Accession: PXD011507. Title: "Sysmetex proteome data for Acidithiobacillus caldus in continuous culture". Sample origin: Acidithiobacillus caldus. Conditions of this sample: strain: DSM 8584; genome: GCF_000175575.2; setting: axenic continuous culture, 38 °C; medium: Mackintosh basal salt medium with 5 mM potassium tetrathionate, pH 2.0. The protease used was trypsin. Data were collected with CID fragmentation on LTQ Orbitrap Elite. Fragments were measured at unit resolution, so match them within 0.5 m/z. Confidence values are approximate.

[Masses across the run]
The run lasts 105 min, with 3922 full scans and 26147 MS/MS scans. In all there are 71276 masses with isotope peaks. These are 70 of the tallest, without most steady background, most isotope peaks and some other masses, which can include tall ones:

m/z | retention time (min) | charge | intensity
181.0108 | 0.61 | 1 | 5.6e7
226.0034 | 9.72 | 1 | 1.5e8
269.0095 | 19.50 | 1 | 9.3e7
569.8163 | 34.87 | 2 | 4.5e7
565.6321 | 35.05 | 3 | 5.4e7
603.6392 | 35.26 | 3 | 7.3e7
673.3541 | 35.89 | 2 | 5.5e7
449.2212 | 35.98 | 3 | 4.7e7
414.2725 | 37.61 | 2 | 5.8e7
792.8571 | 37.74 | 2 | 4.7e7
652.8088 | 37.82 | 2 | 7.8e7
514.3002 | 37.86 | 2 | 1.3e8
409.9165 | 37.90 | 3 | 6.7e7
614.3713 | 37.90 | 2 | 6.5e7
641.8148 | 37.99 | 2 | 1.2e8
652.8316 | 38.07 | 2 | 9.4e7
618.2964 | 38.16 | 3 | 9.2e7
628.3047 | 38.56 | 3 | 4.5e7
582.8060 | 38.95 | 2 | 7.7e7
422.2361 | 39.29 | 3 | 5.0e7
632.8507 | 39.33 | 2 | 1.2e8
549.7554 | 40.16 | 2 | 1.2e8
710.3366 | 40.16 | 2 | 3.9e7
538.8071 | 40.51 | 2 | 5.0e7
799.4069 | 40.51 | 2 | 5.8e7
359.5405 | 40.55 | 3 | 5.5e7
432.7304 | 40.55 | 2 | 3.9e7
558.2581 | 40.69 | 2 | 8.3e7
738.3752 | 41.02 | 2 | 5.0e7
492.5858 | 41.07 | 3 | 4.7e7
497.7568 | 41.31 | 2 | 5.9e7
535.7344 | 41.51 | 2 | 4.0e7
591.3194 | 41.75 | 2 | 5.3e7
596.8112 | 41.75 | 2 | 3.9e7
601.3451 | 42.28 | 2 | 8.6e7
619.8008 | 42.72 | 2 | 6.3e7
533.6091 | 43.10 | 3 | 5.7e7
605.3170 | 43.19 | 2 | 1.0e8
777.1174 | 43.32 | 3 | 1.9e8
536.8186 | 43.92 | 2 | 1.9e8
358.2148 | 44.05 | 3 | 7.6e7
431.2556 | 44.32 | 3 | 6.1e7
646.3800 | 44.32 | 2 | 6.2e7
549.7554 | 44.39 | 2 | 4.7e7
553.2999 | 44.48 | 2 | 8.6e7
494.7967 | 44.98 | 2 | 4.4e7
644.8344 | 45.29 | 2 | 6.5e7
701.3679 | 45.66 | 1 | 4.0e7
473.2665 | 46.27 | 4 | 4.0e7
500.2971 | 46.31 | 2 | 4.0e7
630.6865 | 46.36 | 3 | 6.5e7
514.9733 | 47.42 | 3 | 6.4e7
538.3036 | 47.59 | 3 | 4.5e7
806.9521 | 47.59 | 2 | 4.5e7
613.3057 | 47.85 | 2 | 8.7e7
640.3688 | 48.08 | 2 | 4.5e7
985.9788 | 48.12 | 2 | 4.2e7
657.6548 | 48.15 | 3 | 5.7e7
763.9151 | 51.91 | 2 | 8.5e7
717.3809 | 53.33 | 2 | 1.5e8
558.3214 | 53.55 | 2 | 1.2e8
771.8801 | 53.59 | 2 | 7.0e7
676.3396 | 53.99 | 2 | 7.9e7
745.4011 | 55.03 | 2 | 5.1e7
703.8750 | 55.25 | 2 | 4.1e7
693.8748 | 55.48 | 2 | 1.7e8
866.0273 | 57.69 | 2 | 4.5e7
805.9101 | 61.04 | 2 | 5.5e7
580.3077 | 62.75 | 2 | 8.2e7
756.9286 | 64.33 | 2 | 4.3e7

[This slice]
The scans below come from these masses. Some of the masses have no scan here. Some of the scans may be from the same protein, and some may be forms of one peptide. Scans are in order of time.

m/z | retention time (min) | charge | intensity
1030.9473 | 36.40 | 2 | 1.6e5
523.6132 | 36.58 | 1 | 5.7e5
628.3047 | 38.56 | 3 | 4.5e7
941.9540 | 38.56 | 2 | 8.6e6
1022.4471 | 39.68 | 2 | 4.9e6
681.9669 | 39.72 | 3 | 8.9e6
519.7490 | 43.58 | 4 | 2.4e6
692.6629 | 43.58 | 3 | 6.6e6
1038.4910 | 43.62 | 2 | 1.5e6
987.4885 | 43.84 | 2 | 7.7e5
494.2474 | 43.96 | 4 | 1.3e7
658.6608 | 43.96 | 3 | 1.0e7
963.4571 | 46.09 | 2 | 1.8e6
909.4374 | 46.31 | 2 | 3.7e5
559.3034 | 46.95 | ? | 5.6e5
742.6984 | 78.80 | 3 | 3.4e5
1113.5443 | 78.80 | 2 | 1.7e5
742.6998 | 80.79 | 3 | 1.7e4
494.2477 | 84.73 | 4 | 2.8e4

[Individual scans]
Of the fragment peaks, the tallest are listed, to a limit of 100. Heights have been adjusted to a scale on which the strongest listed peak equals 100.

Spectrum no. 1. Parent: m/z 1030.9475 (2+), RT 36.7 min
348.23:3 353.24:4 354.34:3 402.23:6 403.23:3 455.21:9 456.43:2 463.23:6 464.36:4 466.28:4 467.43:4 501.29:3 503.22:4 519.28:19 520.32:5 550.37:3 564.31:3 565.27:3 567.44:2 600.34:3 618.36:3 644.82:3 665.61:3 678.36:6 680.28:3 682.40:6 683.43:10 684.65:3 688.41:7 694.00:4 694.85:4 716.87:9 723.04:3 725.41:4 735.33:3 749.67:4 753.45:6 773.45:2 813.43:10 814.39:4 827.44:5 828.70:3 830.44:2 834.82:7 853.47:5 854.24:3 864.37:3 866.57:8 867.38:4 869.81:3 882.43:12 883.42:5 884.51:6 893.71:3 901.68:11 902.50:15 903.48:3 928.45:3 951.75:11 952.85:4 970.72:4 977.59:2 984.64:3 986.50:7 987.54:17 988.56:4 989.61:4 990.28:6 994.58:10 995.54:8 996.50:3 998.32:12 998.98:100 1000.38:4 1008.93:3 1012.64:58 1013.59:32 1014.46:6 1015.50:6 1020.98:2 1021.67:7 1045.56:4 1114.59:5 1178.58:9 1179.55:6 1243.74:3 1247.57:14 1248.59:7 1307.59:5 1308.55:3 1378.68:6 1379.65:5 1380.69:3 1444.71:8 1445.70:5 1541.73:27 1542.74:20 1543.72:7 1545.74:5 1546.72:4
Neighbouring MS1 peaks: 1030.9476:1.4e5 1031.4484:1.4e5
Annotation: y5 519.28, y6 682.40, y7 813.43, y8 928.45, y9 1015.50, y10 1178.58, y11 1307.59, y12 1444.71, y13 1545.74, y17^2+ 951.75, b8 753.45, b9 882.43, b10 1045.56, b12 1247.57, b13 1378.68, b14 1541.73, y3-NH3 348.23, y5-H2O 501.29, b8-H2O 735.33, b9-H2O 864.37, b11-H2O 1114.59, a8 725.41, y5 iso1 520.32, y7 iso1 814.39, b9 iso1 883.42, y10 iso1 1179.55, b12 iso1 1248.59, y11 iso1 1308.55, b13 iso1 1379.65, y12 iso1 1445.70, b14 iso1 1542.74, y13 iso1 1546.72
Peptide matches:
1. SAVAGETHEYSDMYPGM(ox)AK as its M+1 isotope (confidence 90%)
2. SAVAGETHEYSDMYP(ox)GMAK as its M+1 isotope (confidence 5%)
The doubt is over which residue is modified.
Protein: Rubrerythrin (BAE27_10425, A0A1E7Z0M3)

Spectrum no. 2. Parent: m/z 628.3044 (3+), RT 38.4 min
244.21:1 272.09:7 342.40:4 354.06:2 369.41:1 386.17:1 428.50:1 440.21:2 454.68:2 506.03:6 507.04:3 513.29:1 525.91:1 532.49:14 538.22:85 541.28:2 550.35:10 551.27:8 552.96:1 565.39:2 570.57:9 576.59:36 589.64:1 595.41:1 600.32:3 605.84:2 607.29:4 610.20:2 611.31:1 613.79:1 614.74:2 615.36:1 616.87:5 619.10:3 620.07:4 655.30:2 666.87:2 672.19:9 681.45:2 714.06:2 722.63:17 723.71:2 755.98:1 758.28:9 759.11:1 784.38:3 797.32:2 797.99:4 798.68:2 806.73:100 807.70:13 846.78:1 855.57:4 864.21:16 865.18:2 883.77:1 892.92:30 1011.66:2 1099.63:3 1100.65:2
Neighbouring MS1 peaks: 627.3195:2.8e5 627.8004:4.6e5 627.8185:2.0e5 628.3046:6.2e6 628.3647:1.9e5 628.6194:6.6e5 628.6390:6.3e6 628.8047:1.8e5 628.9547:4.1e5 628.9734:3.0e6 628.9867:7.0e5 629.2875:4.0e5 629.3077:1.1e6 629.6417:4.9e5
Annotation: y6^2+ 342.40, y10 1099.63, y10^2+ 550.35, y12^2+ 672.19, y13^2+ 722.63, y14^2+ 758.28, y15^2+ 806.73, y15^3+ 538.22, y16^2+ 864.21, y16^3+ 576.59, b3 272.09, b6 541.28, b8 784.38, y5-NH3 565.39, y11-H2O^2+ 605.84, y10 iso1 1100.65
Peptide matches:
1. VGDPATNEPFGDTHANLK (confidence 99%)
Protein: Rubrerythrin (BAE27_10425, A0A1E7Z0M3)

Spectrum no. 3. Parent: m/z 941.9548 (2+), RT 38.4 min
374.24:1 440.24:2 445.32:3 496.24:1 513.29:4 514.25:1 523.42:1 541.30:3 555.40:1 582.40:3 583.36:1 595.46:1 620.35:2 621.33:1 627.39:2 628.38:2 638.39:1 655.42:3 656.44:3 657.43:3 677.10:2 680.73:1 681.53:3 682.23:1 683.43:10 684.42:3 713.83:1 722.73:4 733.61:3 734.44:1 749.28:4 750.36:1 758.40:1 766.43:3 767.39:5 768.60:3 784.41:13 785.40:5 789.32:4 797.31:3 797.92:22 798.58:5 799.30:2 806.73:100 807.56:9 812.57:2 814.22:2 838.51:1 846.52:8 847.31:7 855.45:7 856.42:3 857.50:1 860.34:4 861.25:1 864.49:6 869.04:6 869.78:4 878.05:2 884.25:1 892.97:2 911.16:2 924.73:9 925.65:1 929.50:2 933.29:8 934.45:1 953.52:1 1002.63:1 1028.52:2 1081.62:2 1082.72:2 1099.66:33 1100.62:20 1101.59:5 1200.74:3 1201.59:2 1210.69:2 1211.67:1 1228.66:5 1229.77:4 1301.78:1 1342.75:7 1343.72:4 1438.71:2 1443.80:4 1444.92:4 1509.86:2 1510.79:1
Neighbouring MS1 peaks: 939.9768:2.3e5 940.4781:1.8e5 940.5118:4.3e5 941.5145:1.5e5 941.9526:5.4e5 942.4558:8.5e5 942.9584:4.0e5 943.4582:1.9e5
The same neutral mass as scan 2, in a different charge state and at about the same time. Recurring here: that scan's b6, b8, y10 and y15^2+.
Annotation: y4 445.32, y5 582.40, y6 683.43, y7 798.58, y8 855.45, y10 1099.66, y11 1228.66, y12 1342.75, y13 1443.80, y15^2+ 806.73, b5 440.24, b6 541.30, b7 655.42, b8 784.41, b14 1438.71, b8-H2O 766.43, b8-NH3 767.39, a6 513.29, y5 iso1 583.36, y6 iso1 684.42, b8 iso1 785.40, y8 iso1 856.42, y10 iso1 1100.62, y11 iso1 1229.77, y12 iso1 1343.72, y13 iso1 1444.92
Peptide matches:
1. VGDPATNEPFGDTHANLK (confidence 99%)
Protein: Rubrerythrin (BAE27_10425, A0A1E7Z0M3)

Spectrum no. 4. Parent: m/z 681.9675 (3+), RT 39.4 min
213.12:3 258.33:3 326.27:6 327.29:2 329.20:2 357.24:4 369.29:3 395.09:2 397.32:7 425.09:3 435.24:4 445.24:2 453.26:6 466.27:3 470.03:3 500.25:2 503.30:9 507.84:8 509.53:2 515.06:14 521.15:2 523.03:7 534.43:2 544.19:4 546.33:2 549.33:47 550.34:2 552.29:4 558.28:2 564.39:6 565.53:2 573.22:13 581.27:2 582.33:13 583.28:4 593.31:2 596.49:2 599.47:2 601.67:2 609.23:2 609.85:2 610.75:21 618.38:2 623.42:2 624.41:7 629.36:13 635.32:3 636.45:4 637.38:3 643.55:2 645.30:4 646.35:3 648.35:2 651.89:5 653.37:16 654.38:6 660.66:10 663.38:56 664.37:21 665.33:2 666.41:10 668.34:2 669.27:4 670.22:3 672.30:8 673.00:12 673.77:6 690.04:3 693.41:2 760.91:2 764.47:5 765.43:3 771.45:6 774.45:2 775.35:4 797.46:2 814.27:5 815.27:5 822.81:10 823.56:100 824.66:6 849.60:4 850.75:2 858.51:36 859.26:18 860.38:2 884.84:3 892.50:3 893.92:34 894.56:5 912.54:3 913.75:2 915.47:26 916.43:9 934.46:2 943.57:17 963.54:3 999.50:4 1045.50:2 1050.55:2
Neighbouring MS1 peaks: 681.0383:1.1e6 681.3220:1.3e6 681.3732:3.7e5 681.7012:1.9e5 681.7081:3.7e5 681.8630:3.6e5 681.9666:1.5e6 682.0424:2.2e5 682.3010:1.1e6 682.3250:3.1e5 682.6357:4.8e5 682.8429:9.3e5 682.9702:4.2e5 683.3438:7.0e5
Annotation: y5 503.30, y6 666.41, y7 797.46, y8 912.54, y9 999.50, y15^2+ 858.51, y16^2+ 893.92, y17^2+ 943.57, y17^3+ 629.36, y18^3+ 653.37, b4 329.20, b10 1045.50, b6 or b10-NH3^2+ 515.06
Peptide matches:
1. SAVAGETHEYSDMYPGMAK (confidence 99%)
Protein: Rubrerythrin (BAE27_10425, A0A1E7Z0M3)

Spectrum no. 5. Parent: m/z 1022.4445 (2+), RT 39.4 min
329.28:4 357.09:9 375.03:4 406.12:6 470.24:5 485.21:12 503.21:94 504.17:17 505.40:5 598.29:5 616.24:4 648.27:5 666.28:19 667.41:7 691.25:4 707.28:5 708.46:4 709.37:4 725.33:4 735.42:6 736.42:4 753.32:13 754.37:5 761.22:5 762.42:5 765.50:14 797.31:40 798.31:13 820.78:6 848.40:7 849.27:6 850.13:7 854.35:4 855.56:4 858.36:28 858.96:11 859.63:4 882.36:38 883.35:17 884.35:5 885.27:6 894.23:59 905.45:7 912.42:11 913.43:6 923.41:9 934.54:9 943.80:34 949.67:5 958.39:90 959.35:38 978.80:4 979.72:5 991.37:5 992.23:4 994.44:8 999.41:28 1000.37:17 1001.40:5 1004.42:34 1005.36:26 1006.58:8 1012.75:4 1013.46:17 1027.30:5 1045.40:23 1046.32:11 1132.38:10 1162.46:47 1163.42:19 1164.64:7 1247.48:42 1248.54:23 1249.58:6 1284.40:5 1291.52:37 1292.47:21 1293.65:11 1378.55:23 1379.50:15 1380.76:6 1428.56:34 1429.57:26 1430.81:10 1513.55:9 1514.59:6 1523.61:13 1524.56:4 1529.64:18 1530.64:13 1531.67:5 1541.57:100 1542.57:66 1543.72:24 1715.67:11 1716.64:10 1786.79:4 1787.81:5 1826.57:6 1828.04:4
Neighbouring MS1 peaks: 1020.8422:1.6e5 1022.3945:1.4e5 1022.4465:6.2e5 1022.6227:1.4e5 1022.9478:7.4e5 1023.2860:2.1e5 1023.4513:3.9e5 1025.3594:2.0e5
Same neutral mass as scan 4, in a different charge state and at about the same time. The peaks in common include that scan's y5, y6, y7, y8, y9, y15^2+, y16^2+ and y17^2+.
Annotation: y4 406.12, y5 503.21, y6 666.28, y7 797.31, y8 912.42, y9 999.41, y10 1162.46, y11 1291.52, y12 1428.56, y13 1529.64, y13^2+ 765.50, y15 1715.67, y15^2+ 858.36, y16 1786.79, y16^2+ 894.23, y17^2+ 943.80, y18^2+ 978.80, b4 329.28, b7 616.24, b8 753.32, b9 882.36, b10 1045.40, b11 1132.38, b12 1247.48, b13 1378.55, b14 1541.57, b17 1826.57, y5-H2O 485.21, y6-H2O 648.27, y17-H2O^2+ 934.54, b7-H2O 598.29, b8-H2O 735.42, b14-H2O 1523.61, a8 725.33, a9 854.35, a14 1513.55, precursor-H2O^2+ 1013.46, y5 iso1 504.17, y6 iso1 667.41, b8 iso1 754.37, y7 iso1 798.31, b9 iso1 883.35, y8 iso1 913.43, y9 iso1 1000.37, b10 iso1 1046.32, y10 iso1 1163.42, b12 iso1 1248.54, y11 iso1 1292.47, b13 iso1 1379.50, y12 iso1 1429.57, b14-H2O iso1 1524.56, y13 iso1 1530.64, b14 iso1 1542.57, y15 iso1 1716.64, y16 iso1 1787.81
Peptide matches:
1. SAVAGETHEYSDMYPGMAK (confidence 99%)
Protein: Rubrerythrin (BAE27_10425, A0A1E7Z0M3)

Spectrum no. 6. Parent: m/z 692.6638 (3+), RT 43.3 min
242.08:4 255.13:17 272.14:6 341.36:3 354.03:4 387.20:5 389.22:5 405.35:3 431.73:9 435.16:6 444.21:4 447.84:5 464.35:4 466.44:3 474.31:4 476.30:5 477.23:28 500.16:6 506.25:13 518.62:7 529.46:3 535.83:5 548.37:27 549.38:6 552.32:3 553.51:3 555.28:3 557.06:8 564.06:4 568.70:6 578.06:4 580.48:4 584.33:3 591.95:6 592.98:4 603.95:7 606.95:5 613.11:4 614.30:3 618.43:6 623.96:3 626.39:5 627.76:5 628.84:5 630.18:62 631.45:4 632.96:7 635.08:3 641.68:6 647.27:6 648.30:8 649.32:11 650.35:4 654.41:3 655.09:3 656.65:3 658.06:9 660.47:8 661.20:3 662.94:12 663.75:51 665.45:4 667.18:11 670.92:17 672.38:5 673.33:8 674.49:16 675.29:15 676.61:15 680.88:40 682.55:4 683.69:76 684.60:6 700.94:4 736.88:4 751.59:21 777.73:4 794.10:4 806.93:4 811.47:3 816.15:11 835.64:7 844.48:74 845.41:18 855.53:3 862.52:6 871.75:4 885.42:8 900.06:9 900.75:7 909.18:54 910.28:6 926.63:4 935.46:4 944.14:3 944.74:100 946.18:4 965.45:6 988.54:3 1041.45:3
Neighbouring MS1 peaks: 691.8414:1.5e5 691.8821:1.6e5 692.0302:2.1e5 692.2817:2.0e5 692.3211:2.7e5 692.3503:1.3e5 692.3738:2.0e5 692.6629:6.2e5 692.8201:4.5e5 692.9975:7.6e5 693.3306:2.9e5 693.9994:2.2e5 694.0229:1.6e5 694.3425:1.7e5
Annotation: y4 552.32, y8 988.54, y13^2+ 751.59, y14^2+ 816.15, y16^2+ 909.18, y17^2+ 944.74, y17^3+ 630.18, y18^3+ 663.75, y16-H2O^2+ 900.06, a7 648.30, y15^2+ or b16^2+ 844.48
Peptide matches:
1. STAEGETGHAFGHLEYLEK (confidence 99%)
Protein: Rubrerythrin (BAE27_10425, A0A1E7Z0M3)

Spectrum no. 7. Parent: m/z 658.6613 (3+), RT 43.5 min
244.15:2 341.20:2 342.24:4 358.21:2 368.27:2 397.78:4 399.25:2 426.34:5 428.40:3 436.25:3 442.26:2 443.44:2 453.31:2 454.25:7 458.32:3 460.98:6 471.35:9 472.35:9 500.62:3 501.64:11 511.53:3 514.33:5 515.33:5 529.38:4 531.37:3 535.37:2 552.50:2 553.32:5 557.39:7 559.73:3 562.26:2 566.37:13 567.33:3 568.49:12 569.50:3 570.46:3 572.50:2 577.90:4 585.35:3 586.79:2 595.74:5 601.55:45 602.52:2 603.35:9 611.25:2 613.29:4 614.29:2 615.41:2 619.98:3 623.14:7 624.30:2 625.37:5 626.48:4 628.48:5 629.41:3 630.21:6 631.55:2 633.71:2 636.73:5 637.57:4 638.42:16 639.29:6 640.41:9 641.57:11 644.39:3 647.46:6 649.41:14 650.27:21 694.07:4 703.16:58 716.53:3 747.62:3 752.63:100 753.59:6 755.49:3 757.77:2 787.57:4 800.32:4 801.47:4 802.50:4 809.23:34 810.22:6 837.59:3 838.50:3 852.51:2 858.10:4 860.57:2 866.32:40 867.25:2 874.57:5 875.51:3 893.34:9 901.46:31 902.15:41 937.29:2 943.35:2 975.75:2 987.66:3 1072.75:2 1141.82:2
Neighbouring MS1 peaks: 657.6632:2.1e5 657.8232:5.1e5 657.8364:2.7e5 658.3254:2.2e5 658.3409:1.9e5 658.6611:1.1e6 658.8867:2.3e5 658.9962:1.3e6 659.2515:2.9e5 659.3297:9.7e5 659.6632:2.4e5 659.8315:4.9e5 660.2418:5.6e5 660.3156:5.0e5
Annotation: y5 647.46, y11^2+ 638.42, y12^2+ 703.16, y13^2+ 752.63, y14^2+ 809.23, y15^2+ 866.32, y16^2+ 901.46, y16^3+ 601.55, b3 244.15, b4 358.21, b5 471.35, b6 570.46
Peptide matches:
1. TAANLVEAFHGESMANRR (confidence 99%)
Protein: Rubrerythrin (BAE27_10425, A0A1E7Z0M3)

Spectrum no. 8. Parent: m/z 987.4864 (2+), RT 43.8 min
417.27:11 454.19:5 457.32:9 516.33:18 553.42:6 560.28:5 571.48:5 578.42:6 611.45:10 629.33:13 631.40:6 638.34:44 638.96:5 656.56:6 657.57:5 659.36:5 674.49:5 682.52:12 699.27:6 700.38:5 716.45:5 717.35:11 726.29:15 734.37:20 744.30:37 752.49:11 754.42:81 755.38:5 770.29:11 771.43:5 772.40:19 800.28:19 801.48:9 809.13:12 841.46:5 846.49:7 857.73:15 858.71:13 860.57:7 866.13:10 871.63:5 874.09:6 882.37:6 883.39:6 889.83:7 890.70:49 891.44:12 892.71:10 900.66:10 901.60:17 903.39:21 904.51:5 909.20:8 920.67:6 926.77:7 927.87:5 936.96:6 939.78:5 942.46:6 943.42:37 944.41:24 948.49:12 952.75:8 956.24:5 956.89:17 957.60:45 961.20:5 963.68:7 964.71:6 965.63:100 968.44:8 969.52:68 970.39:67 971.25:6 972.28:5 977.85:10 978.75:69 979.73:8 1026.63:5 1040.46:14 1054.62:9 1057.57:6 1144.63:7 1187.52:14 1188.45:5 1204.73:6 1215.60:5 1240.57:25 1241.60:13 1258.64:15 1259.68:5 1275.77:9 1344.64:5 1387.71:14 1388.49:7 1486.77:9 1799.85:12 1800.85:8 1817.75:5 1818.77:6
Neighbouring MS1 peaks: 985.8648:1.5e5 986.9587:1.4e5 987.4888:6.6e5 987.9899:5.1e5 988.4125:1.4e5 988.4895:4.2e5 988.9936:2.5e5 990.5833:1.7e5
Same neutral mass as scan 7, in a different charge state and at about the same time. The peaks in common include scan 7's y11^2+, y14^2+, y15^2+ and y16^2+.
Annotation: y4 516.33, y6 734.37, y9 1057.57, y10 1204.73, y11 1275.77, y11^2+ 638.34, y14^2+ 809.13, y15^2+ 866.13, y16^2+ 901.60, y17^2+ 936.96, b7 699.27, b8 770.29, b10 1054.62, b12 1240.57, b17 1799.85, y6-H2O 716.45, y6-NH3 717.35, y7-NH3 846.49, y8-NH3 903.39, y9-NH3 1040.46, y10-NH3 1187.52, y11-NH3 1258.64, y12-NH3 1387.71, y13-NH3 1486.77, b5-NH3 454.19, b6-NH3 553.42, b7-NH3 682.52, a10 1026.63, y5-H2O or y11-H2O^2+ 629.33, b8-H2O or y13^2+ 752.49, precursor-H2O^2+ 978.75, b8 iso1 771.43, y8-NH3 iso1 904.51, y10-NH3 iso1 1188.45, b12 iso1 1241.60, y11-NH3 iso1 1259.68, b17 iso1 1800.85
Peptide matches:
1. TAANLVEAFHGESMANRR (confidence 99%)
Protein: Rubrerythrin (BAE27_10425, A0A1E7Z0M3)

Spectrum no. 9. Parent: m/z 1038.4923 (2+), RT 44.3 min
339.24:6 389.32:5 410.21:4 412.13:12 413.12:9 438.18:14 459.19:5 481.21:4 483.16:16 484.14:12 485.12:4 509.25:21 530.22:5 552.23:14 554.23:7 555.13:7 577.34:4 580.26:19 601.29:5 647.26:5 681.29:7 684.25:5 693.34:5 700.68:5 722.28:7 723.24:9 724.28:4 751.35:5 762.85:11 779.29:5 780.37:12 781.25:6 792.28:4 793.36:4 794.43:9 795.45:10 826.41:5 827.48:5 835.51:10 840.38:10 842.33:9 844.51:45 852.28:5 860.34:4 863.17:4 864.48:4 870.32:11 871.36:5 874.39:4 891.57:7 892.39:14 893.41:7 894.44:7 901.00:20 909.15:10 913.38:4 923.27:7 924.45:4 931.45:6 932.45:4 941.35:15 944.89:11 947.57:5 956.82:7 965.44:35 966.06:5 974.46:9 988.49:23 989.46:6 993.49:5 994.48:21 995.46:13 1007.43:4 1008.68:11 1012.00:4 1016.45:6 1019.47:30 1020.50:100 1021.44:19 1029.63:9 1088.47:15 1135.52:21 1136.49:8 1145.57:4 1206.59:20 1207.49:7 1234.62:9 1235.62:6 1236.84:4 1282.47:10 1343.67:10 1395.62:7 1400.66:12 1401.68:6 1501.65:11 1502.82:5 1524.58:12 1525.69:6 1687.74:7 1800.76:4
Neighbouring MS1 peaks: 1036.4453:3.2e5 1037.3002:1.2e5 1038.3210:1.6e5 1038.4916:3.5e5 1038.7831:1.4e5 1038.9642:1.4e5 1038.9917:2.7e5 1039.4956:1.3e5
The same neutral mass as scan 6, at another charge. Recurring here: scan 6's y4, y8, y13^2+, y16^2+ and y17^2+.
Annotation: y4 552.23, y5 681.29, y6 794.43, y7 931.45, y8 988.49, y9 1135.52, y10 1206.59, y11 1343.67, y12 1400.66, y13 1501.65, y13^2+ 751.35, y16^2+ 909.15, y17^2+ 944.89, b9 870.32, b10 941.35, b11 1088.47, b12 1145.57, b13 1282.47, b14 1395.62, b15 1524.58, b15^2+ 762.85, b17 1800.76, b17^2+ 901.00, b18^2+ 965.44, b9-H2O 852.28, b10-H2O 923.27, a9 842.33, y15-H2O^2+ or b16-H2O^2+ 835.51, y15^2+ or b16^2+ 844.51, precursor-H2O^2+ 1029.63, b9 iso1 871.36, b10-H2O iso1 924.45, y7 iso1 932.45, y8 iso1 989.46, y9 iso1 1136.49, y10 iso1 1207.49, y12 iso1 1401.68, y13 iso1 1502.82, b15 iso1 1525.69
Peptide matches:
1. STAEGETGHAFGHLEYLEK (confidence 99%)
Protein: Rubrerythrin (BAE27_10425, A0A1E7Z0M3)

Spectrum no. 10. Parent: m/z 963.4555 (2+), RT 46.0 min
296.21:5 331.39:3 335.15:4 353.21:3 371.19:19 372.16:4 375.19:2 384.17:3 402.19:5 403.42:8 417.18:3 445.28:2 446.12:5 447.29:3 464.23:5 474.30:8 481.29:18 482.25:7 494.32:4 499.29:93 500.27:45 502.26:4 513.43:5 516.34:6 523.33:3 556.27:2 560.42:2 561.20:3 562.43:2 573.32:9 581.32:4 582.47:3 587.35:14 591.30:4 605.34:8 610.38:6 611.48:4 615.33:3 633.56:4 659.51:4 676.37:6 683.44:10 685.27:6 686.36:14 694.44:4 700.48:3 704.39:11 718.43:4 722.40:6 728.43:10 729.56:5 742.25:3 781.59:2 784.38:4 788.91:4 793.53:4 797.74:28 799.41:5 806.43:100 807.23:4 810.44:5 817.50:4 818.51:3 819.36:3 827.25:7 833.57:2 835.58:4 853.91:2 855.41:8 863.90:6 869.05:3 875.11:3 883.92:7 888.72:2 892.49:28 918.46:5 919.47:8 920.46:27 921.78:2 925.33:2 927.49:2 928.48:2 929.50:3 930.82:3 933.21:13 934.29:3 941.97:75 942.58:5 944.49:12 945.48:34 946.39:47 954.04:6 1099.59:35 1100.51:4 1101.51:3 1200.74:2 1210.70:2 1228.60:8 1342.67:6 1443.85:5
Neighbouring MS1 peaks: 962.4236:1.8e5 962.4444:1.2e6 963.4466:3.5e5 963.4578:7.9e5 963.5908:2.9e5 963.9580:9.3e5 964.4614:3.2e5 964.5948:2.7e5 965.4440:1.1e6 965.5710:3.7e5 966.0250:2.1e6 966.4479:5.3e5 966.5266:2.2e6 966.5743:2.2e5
Against scan 3, the neutral mass is about 43.00 Da heavier. Recurring here: scan 3's y4, y6, y8, y10, y11, y12, y13 and y15^2+. Moved by the same mass: scan 3's b8 to 827.25.
Annotation: y4 445.28, y6 683.44, y8 855.41, y10 1099.59, y11 1228.60, y12 1342.67, y13 1443.85, y15^2+ 806.43, y17^2+ 892.49, b8 827.25, y11-H2O 1210.70, b8-NH3 810.44, a4 384.17, a6 556.27, a8 799.41
Peptide matches:
1. (carb)-VGDPATNEPFGDTHANLK (confidence 80%)
Protein: Rubrerythrin (BAE27_10425, A0A1E7Z0M3), if the peptide is right

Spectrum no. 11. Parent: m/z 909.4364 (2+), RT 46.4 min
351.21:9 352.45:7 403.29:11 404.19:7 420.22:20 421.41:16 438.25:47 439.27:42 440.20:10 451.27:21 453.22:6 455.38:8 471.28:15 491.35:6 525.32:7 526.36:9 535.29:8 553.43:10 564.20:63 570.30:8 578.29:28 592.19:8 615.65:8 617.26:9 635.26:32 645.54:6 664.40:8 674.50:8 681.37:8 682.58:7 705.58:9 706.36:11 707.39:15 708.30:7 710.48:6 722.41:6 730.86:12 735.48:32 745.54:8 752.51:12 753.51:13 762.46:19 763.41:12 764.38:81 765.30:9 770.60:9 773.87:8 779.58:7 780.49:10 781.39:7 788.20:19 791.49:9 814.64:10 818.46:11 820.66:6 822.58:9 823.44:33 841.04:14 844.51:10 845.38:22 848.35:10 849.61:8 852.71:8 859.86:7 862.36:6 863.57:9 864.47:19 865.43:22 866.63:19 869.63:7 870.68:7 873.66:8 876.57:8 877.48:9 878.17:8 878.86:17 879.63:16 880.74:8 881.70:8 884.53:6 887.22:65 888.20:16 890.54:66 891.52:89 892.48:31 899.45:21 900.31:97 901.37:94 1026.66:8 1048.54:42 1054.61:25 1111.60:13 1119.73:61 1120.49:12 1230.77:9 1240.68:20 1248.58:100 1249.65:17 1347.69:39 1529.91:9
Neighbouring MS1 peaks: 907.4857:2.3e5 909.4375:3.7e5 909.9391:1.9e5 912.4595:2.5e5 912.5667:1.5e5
Relative to scan 8, this peptide measures about 156.10 Da lighter. The peaks in common include scan 8's b8, b10 and b12. Shifted by that mass, divided by the ion's charge: scan 8's y6 to 578.29 (y5 here), y10 to 1048.54 (y9 here), y11 to 1119.73 (y10 here), y15^2+ to 788.20 (y14^2+ here), y16^2+ to 823.44 (y15^2+ here).
Annotation: y4 491.35, y5 578.29, y6 707.39, y7 764.38, y8^2+ 451.27, y9 1048.54, y10 1119.73, y11 1248.58, y12 1347.69, y12^2+ 674.50, y14^2+ 788.20, y15^2+ 823.44, b5 471.28, b6 570.30, b8 770.60, b10 1054.61, b11 1111.60, b12 1240.68, b13^2+ 664.40, b15 1529.91, b16^2+ 822.58, y8-NH3 884.53, b5-H2O 453.22, b6-NH3 553.43, b7-H2O 681.37, b8-H2O 752.51, b8-NH3 753.51, b9-H2O 899.45, a10 1026.66, precursor-H2O^2+ 900.31, y6 iso1 708.30, y7 iso1 765.30, y11 iso1 1249.65
Peptide matches:
1. TAANLVEAFHGESMANR (confidence 99%)
Protein: Rubrerythrin (BAE27_10425, A0A1E7Z0M3)

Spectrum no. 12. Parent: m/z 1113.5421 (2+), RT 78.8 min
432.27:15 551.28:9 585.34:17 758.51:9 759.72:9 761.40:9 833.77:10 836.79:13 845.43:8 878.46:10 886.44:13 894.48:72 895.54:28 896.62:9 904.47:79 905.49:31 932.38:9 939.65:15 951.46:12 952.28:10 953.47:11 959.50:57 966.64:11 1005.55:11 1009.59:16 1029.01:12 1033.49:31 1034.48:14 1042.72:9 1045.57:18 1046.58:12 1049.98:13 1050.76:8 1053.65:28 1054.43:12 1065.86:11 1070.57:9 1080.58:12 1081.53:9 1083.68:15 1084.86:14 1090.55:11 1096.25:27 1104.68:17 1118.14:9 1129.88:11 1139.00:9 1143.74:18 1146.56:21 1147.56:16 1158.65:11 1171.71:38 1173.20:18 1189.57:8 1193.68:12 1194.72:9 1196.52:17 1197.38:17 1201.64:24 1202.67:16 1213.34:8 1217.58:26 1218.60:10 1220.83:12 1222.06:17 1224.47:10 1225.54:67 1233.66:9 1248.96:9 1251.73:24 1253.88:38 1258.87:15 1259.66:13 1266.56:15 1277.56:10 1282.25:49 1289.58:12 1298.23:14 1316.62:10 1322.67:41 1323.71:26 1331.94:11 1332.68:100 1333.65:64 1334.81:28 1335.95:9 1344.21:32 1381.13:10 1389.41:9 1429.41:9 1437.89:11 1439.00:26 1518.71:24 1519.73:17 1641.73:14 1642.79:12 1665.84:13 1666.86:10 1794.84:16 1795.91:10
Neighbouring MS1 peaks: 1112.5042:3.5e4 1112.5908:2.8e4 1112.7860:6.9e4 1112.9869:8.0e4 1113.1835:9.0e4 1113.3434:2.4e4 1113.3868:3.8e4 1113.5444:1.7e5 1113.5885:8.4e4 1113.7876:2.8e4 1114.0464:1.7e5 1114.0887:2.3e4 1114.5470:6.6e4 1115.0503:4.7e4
Annotation: y4 432.27, y7 894.48, y8 1009.59, y9 1080.58, y10 1193.68, y11 1322.67, y14 1641.73, b5 585.34, b8 904.47, b9 1033.49, b10 1146.56, b11 1217.58, b12 1332.68, b13 1518.71, b14 1665.84, b15 1794.84, b8-H2O 886.44, a7 761.40, precursor-H2O^2+ 1104.68, y7 iso1 895.54, b8 iso1 905.49, b9 iso1 1034.48, y9 iso1 1081.53, b10 iso1 1147.56, y10 iso1 1194.72, b11 iso1 1218.60, y11 iso1 1323.71, b12 iso1 1333.65, b13 iso1 1519.73, y14 iso1 1642.79, b14 iso1 1666.86, b15 iso1 1795.91
Peptide matches:
1. VAREEGFDEIADWFETLAK (confidence 99%)
Protein: Rubrerythrin (BAE27_10425, A0A1E7Z0M3)

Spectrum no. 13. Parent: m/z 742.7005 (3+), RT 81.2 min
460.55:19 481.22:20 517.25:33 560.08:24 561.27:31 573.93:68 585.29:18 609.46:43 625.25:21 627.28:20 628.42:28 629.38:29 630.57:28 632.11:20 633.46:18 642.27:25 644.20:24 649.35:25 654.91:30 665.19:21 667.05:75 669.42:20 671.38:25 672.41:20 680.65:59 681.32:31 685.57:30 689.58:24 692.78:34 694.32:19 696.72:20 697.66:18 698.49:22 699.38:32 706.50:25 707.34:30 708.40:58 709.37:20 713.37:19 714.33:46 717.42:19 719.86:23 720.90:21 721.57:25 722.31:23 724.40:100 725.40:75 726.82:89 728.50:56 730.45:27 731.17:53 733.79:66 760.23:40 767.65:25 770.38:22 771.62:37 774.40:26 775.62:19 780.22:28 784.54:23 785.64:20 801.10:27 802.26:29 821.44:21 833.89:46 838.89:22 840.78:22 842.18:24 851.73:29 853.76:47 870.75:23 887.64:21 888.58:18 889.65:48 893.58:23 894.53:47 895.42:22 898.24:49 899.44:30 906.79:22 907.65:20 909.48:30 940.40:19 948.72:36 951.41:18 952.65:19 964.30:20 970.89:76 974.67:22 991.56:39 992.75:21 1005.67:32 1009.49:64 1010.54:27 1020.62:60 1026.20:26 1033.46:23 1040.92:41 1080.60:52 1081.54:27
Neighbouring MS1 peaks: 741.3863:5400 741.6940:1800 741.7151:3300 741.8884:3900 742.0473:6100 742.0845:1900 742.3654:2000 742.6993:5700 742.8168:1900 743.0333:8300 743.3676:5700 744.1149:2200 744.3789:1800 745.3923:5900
The same neutral mass as scan 12, in a different charge state, but 2 min later. The peaks in common include scan 12's b5, b9, y7, y8 and y9.
Annotation: y5 561.27, y6 708.40, y7 894.53, y8 1009.49, y9 1080.60, y14^2+ 821.44, b5 585.29, b6 642.27, b9 1033.46, b9^2+ 517.25, b10^2+ 573.93, b11^2+ 609.46, b12^2+ 667.05, b13^2+ 760.23, b15^2+ 898.24, b16^2+ 948.72, b18^2+ 1040.92, y6 iso1 709.37, y7 iso1 895.42, y8 iso1 1010.54, y9 iso1 1081.54
Peptide matches:
1. VAREEGFDEIADWFETLAK (confidence 99%)
Protein: Rubrerythrin (BAE27_10425, A0A1E7Z0M3)

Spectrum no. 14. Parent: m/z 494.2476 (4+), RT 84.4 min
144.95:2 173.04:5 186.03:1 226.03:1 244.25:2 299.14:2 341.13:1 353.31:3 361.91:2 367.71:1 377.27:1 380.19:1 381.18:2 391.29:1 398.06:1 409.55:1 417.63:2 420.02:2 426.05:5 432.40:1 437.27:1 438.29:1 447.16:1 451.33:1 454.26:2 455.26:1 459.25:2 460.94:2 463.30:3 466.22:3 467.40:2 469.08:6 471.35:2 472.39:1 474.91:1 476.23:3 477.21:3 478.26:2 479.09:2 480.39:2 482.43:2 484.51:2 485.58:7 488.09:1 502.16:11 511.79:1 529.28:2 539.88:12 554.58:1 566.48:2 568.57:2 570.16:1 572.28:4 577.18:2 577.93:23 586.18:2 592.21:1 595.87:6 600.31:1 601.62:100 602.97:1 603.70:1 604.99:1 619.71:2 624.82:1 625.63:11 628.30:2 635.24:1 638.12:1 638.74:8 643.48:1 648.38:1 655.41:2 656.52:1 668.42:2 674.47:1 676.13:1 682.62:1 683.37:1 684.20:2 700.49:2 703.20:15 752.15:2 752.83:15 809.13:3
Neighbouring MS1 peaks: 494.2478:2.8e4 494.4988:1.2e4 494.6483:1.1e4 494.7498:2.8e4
Same neutral mass as scan 7, in a different charge state, but 41 min later. The peaks in common include scan 7's b5, y11^2+, y12^2+, y13^2+, y14^2+ and y16^3+.
Annotation: y8^2+ 460.94, y9^2+ 529.28, y9^3+ 353.31, y11^2+ 638.74, y11^3+ 426.05, y12^2+ 703.20, y12^3+ 469.08, y13^2+ 752.83, y13^3+ 502.16, y14^2+ 809.13, y14^3+ 539.88, y15^3+ 577.93, y16^3+ 601.62, b2 173.04, b5 471.35, b13-H2O^2+ 655.41, a2 144.95
Peptide matches:
1. TAANLVEAFHGESMANRR (confidence 99%)
Protein: Rubrerythrin (BAE27_10425, A0A1E7Z0M3)

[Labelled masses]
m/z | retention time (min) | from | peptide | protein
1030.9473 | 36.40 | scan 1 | SAVAGETHEYSDMYPGM(ox)AK as its M+1 isotope (site uncertain) | Rubrerythrin (A0A1E7Z0M3)
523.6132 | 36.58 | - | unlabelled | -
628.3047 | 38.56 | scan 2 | VGDPATNEPFGDTHANLK | Rubrerythrin (A0A1E7Z0M3)
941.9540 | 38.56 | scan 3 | VGDPATNEPFGDTHANLK | Rubrerythrin (A0A1E7Z0M3)
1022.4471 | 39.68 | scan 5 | SAVAGETHEYSDMYPGMAK | Rubrerythrin (A0A1E7Z0M3)
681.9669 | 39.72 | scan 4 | SAVAGETHEYSDMYPGMAK | Rubrerythrin (A0A1E7Z0M3)
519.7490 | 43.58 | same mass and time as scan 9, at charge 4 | STAEGETGHAFGHLEYLEK | Rubrerythrin (A0A1E7Z0M3)
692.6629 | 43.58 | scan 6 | STAEGETGHAFGHLEYLEK | Rubrerythrin (A0A1E7Z0M3)
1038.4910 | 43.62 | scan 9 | STAEGETGHAFGHLEYLEK | Rubrerythrin (A0A1E7Z0M3)
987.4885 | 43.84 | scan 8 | TAANLVEAFHGESMANRR | Rubrerythrin (A0A1E7Z0M3)
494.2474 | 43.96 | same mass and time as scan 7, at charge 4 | TAANLVEAFHGESMANRR | Rubrerythrin (A0A1E7Z0M3)
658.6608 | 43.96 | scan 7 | TAANLVEAFHGESMANRR | Rubrerythrin (A0A1E7Z0M3)
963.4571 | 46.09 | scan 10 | (carb)-VGDPATNEPFGDTHANLK (uncertain) | Rubrerythrin (A0A1E7Z0M3), if the peptide is right
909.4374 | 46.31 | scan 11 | TAANLVEAFHGESMANR | Rubrerythrin (A0A1E7Z0M3)
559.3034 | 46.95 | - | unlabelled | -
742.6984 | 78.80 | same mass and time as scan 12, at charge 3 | VAREEGFDEIADWFETLAK | Rubrerythrin (A0A1E7Z0M3)
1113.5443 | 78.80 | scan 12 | VAREEGFDEIADWFETLAK | Rubrerythrin (A0A1E7Z0M3)
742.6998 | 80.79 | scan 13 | VAREEGFDEIADWFETLAK | Rubrerythrin (A0A1E7Z0M3)
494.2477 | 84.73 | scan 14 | TAANLVEAFHGESMANRR | Rubrerythrin (A0A1E7Z0M3)

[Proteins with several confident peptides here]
- Scans 1, 2, 3, 4, 5, 6, 7, 8, 9, 11, 12, 13 and 14: 6 peptides of Rubrerythrin (BAE27_10425, A0A1E7Z0M3). These scans cover residues 8-25 and 47-121 of its 138 residues. Scan 10 may belong here too.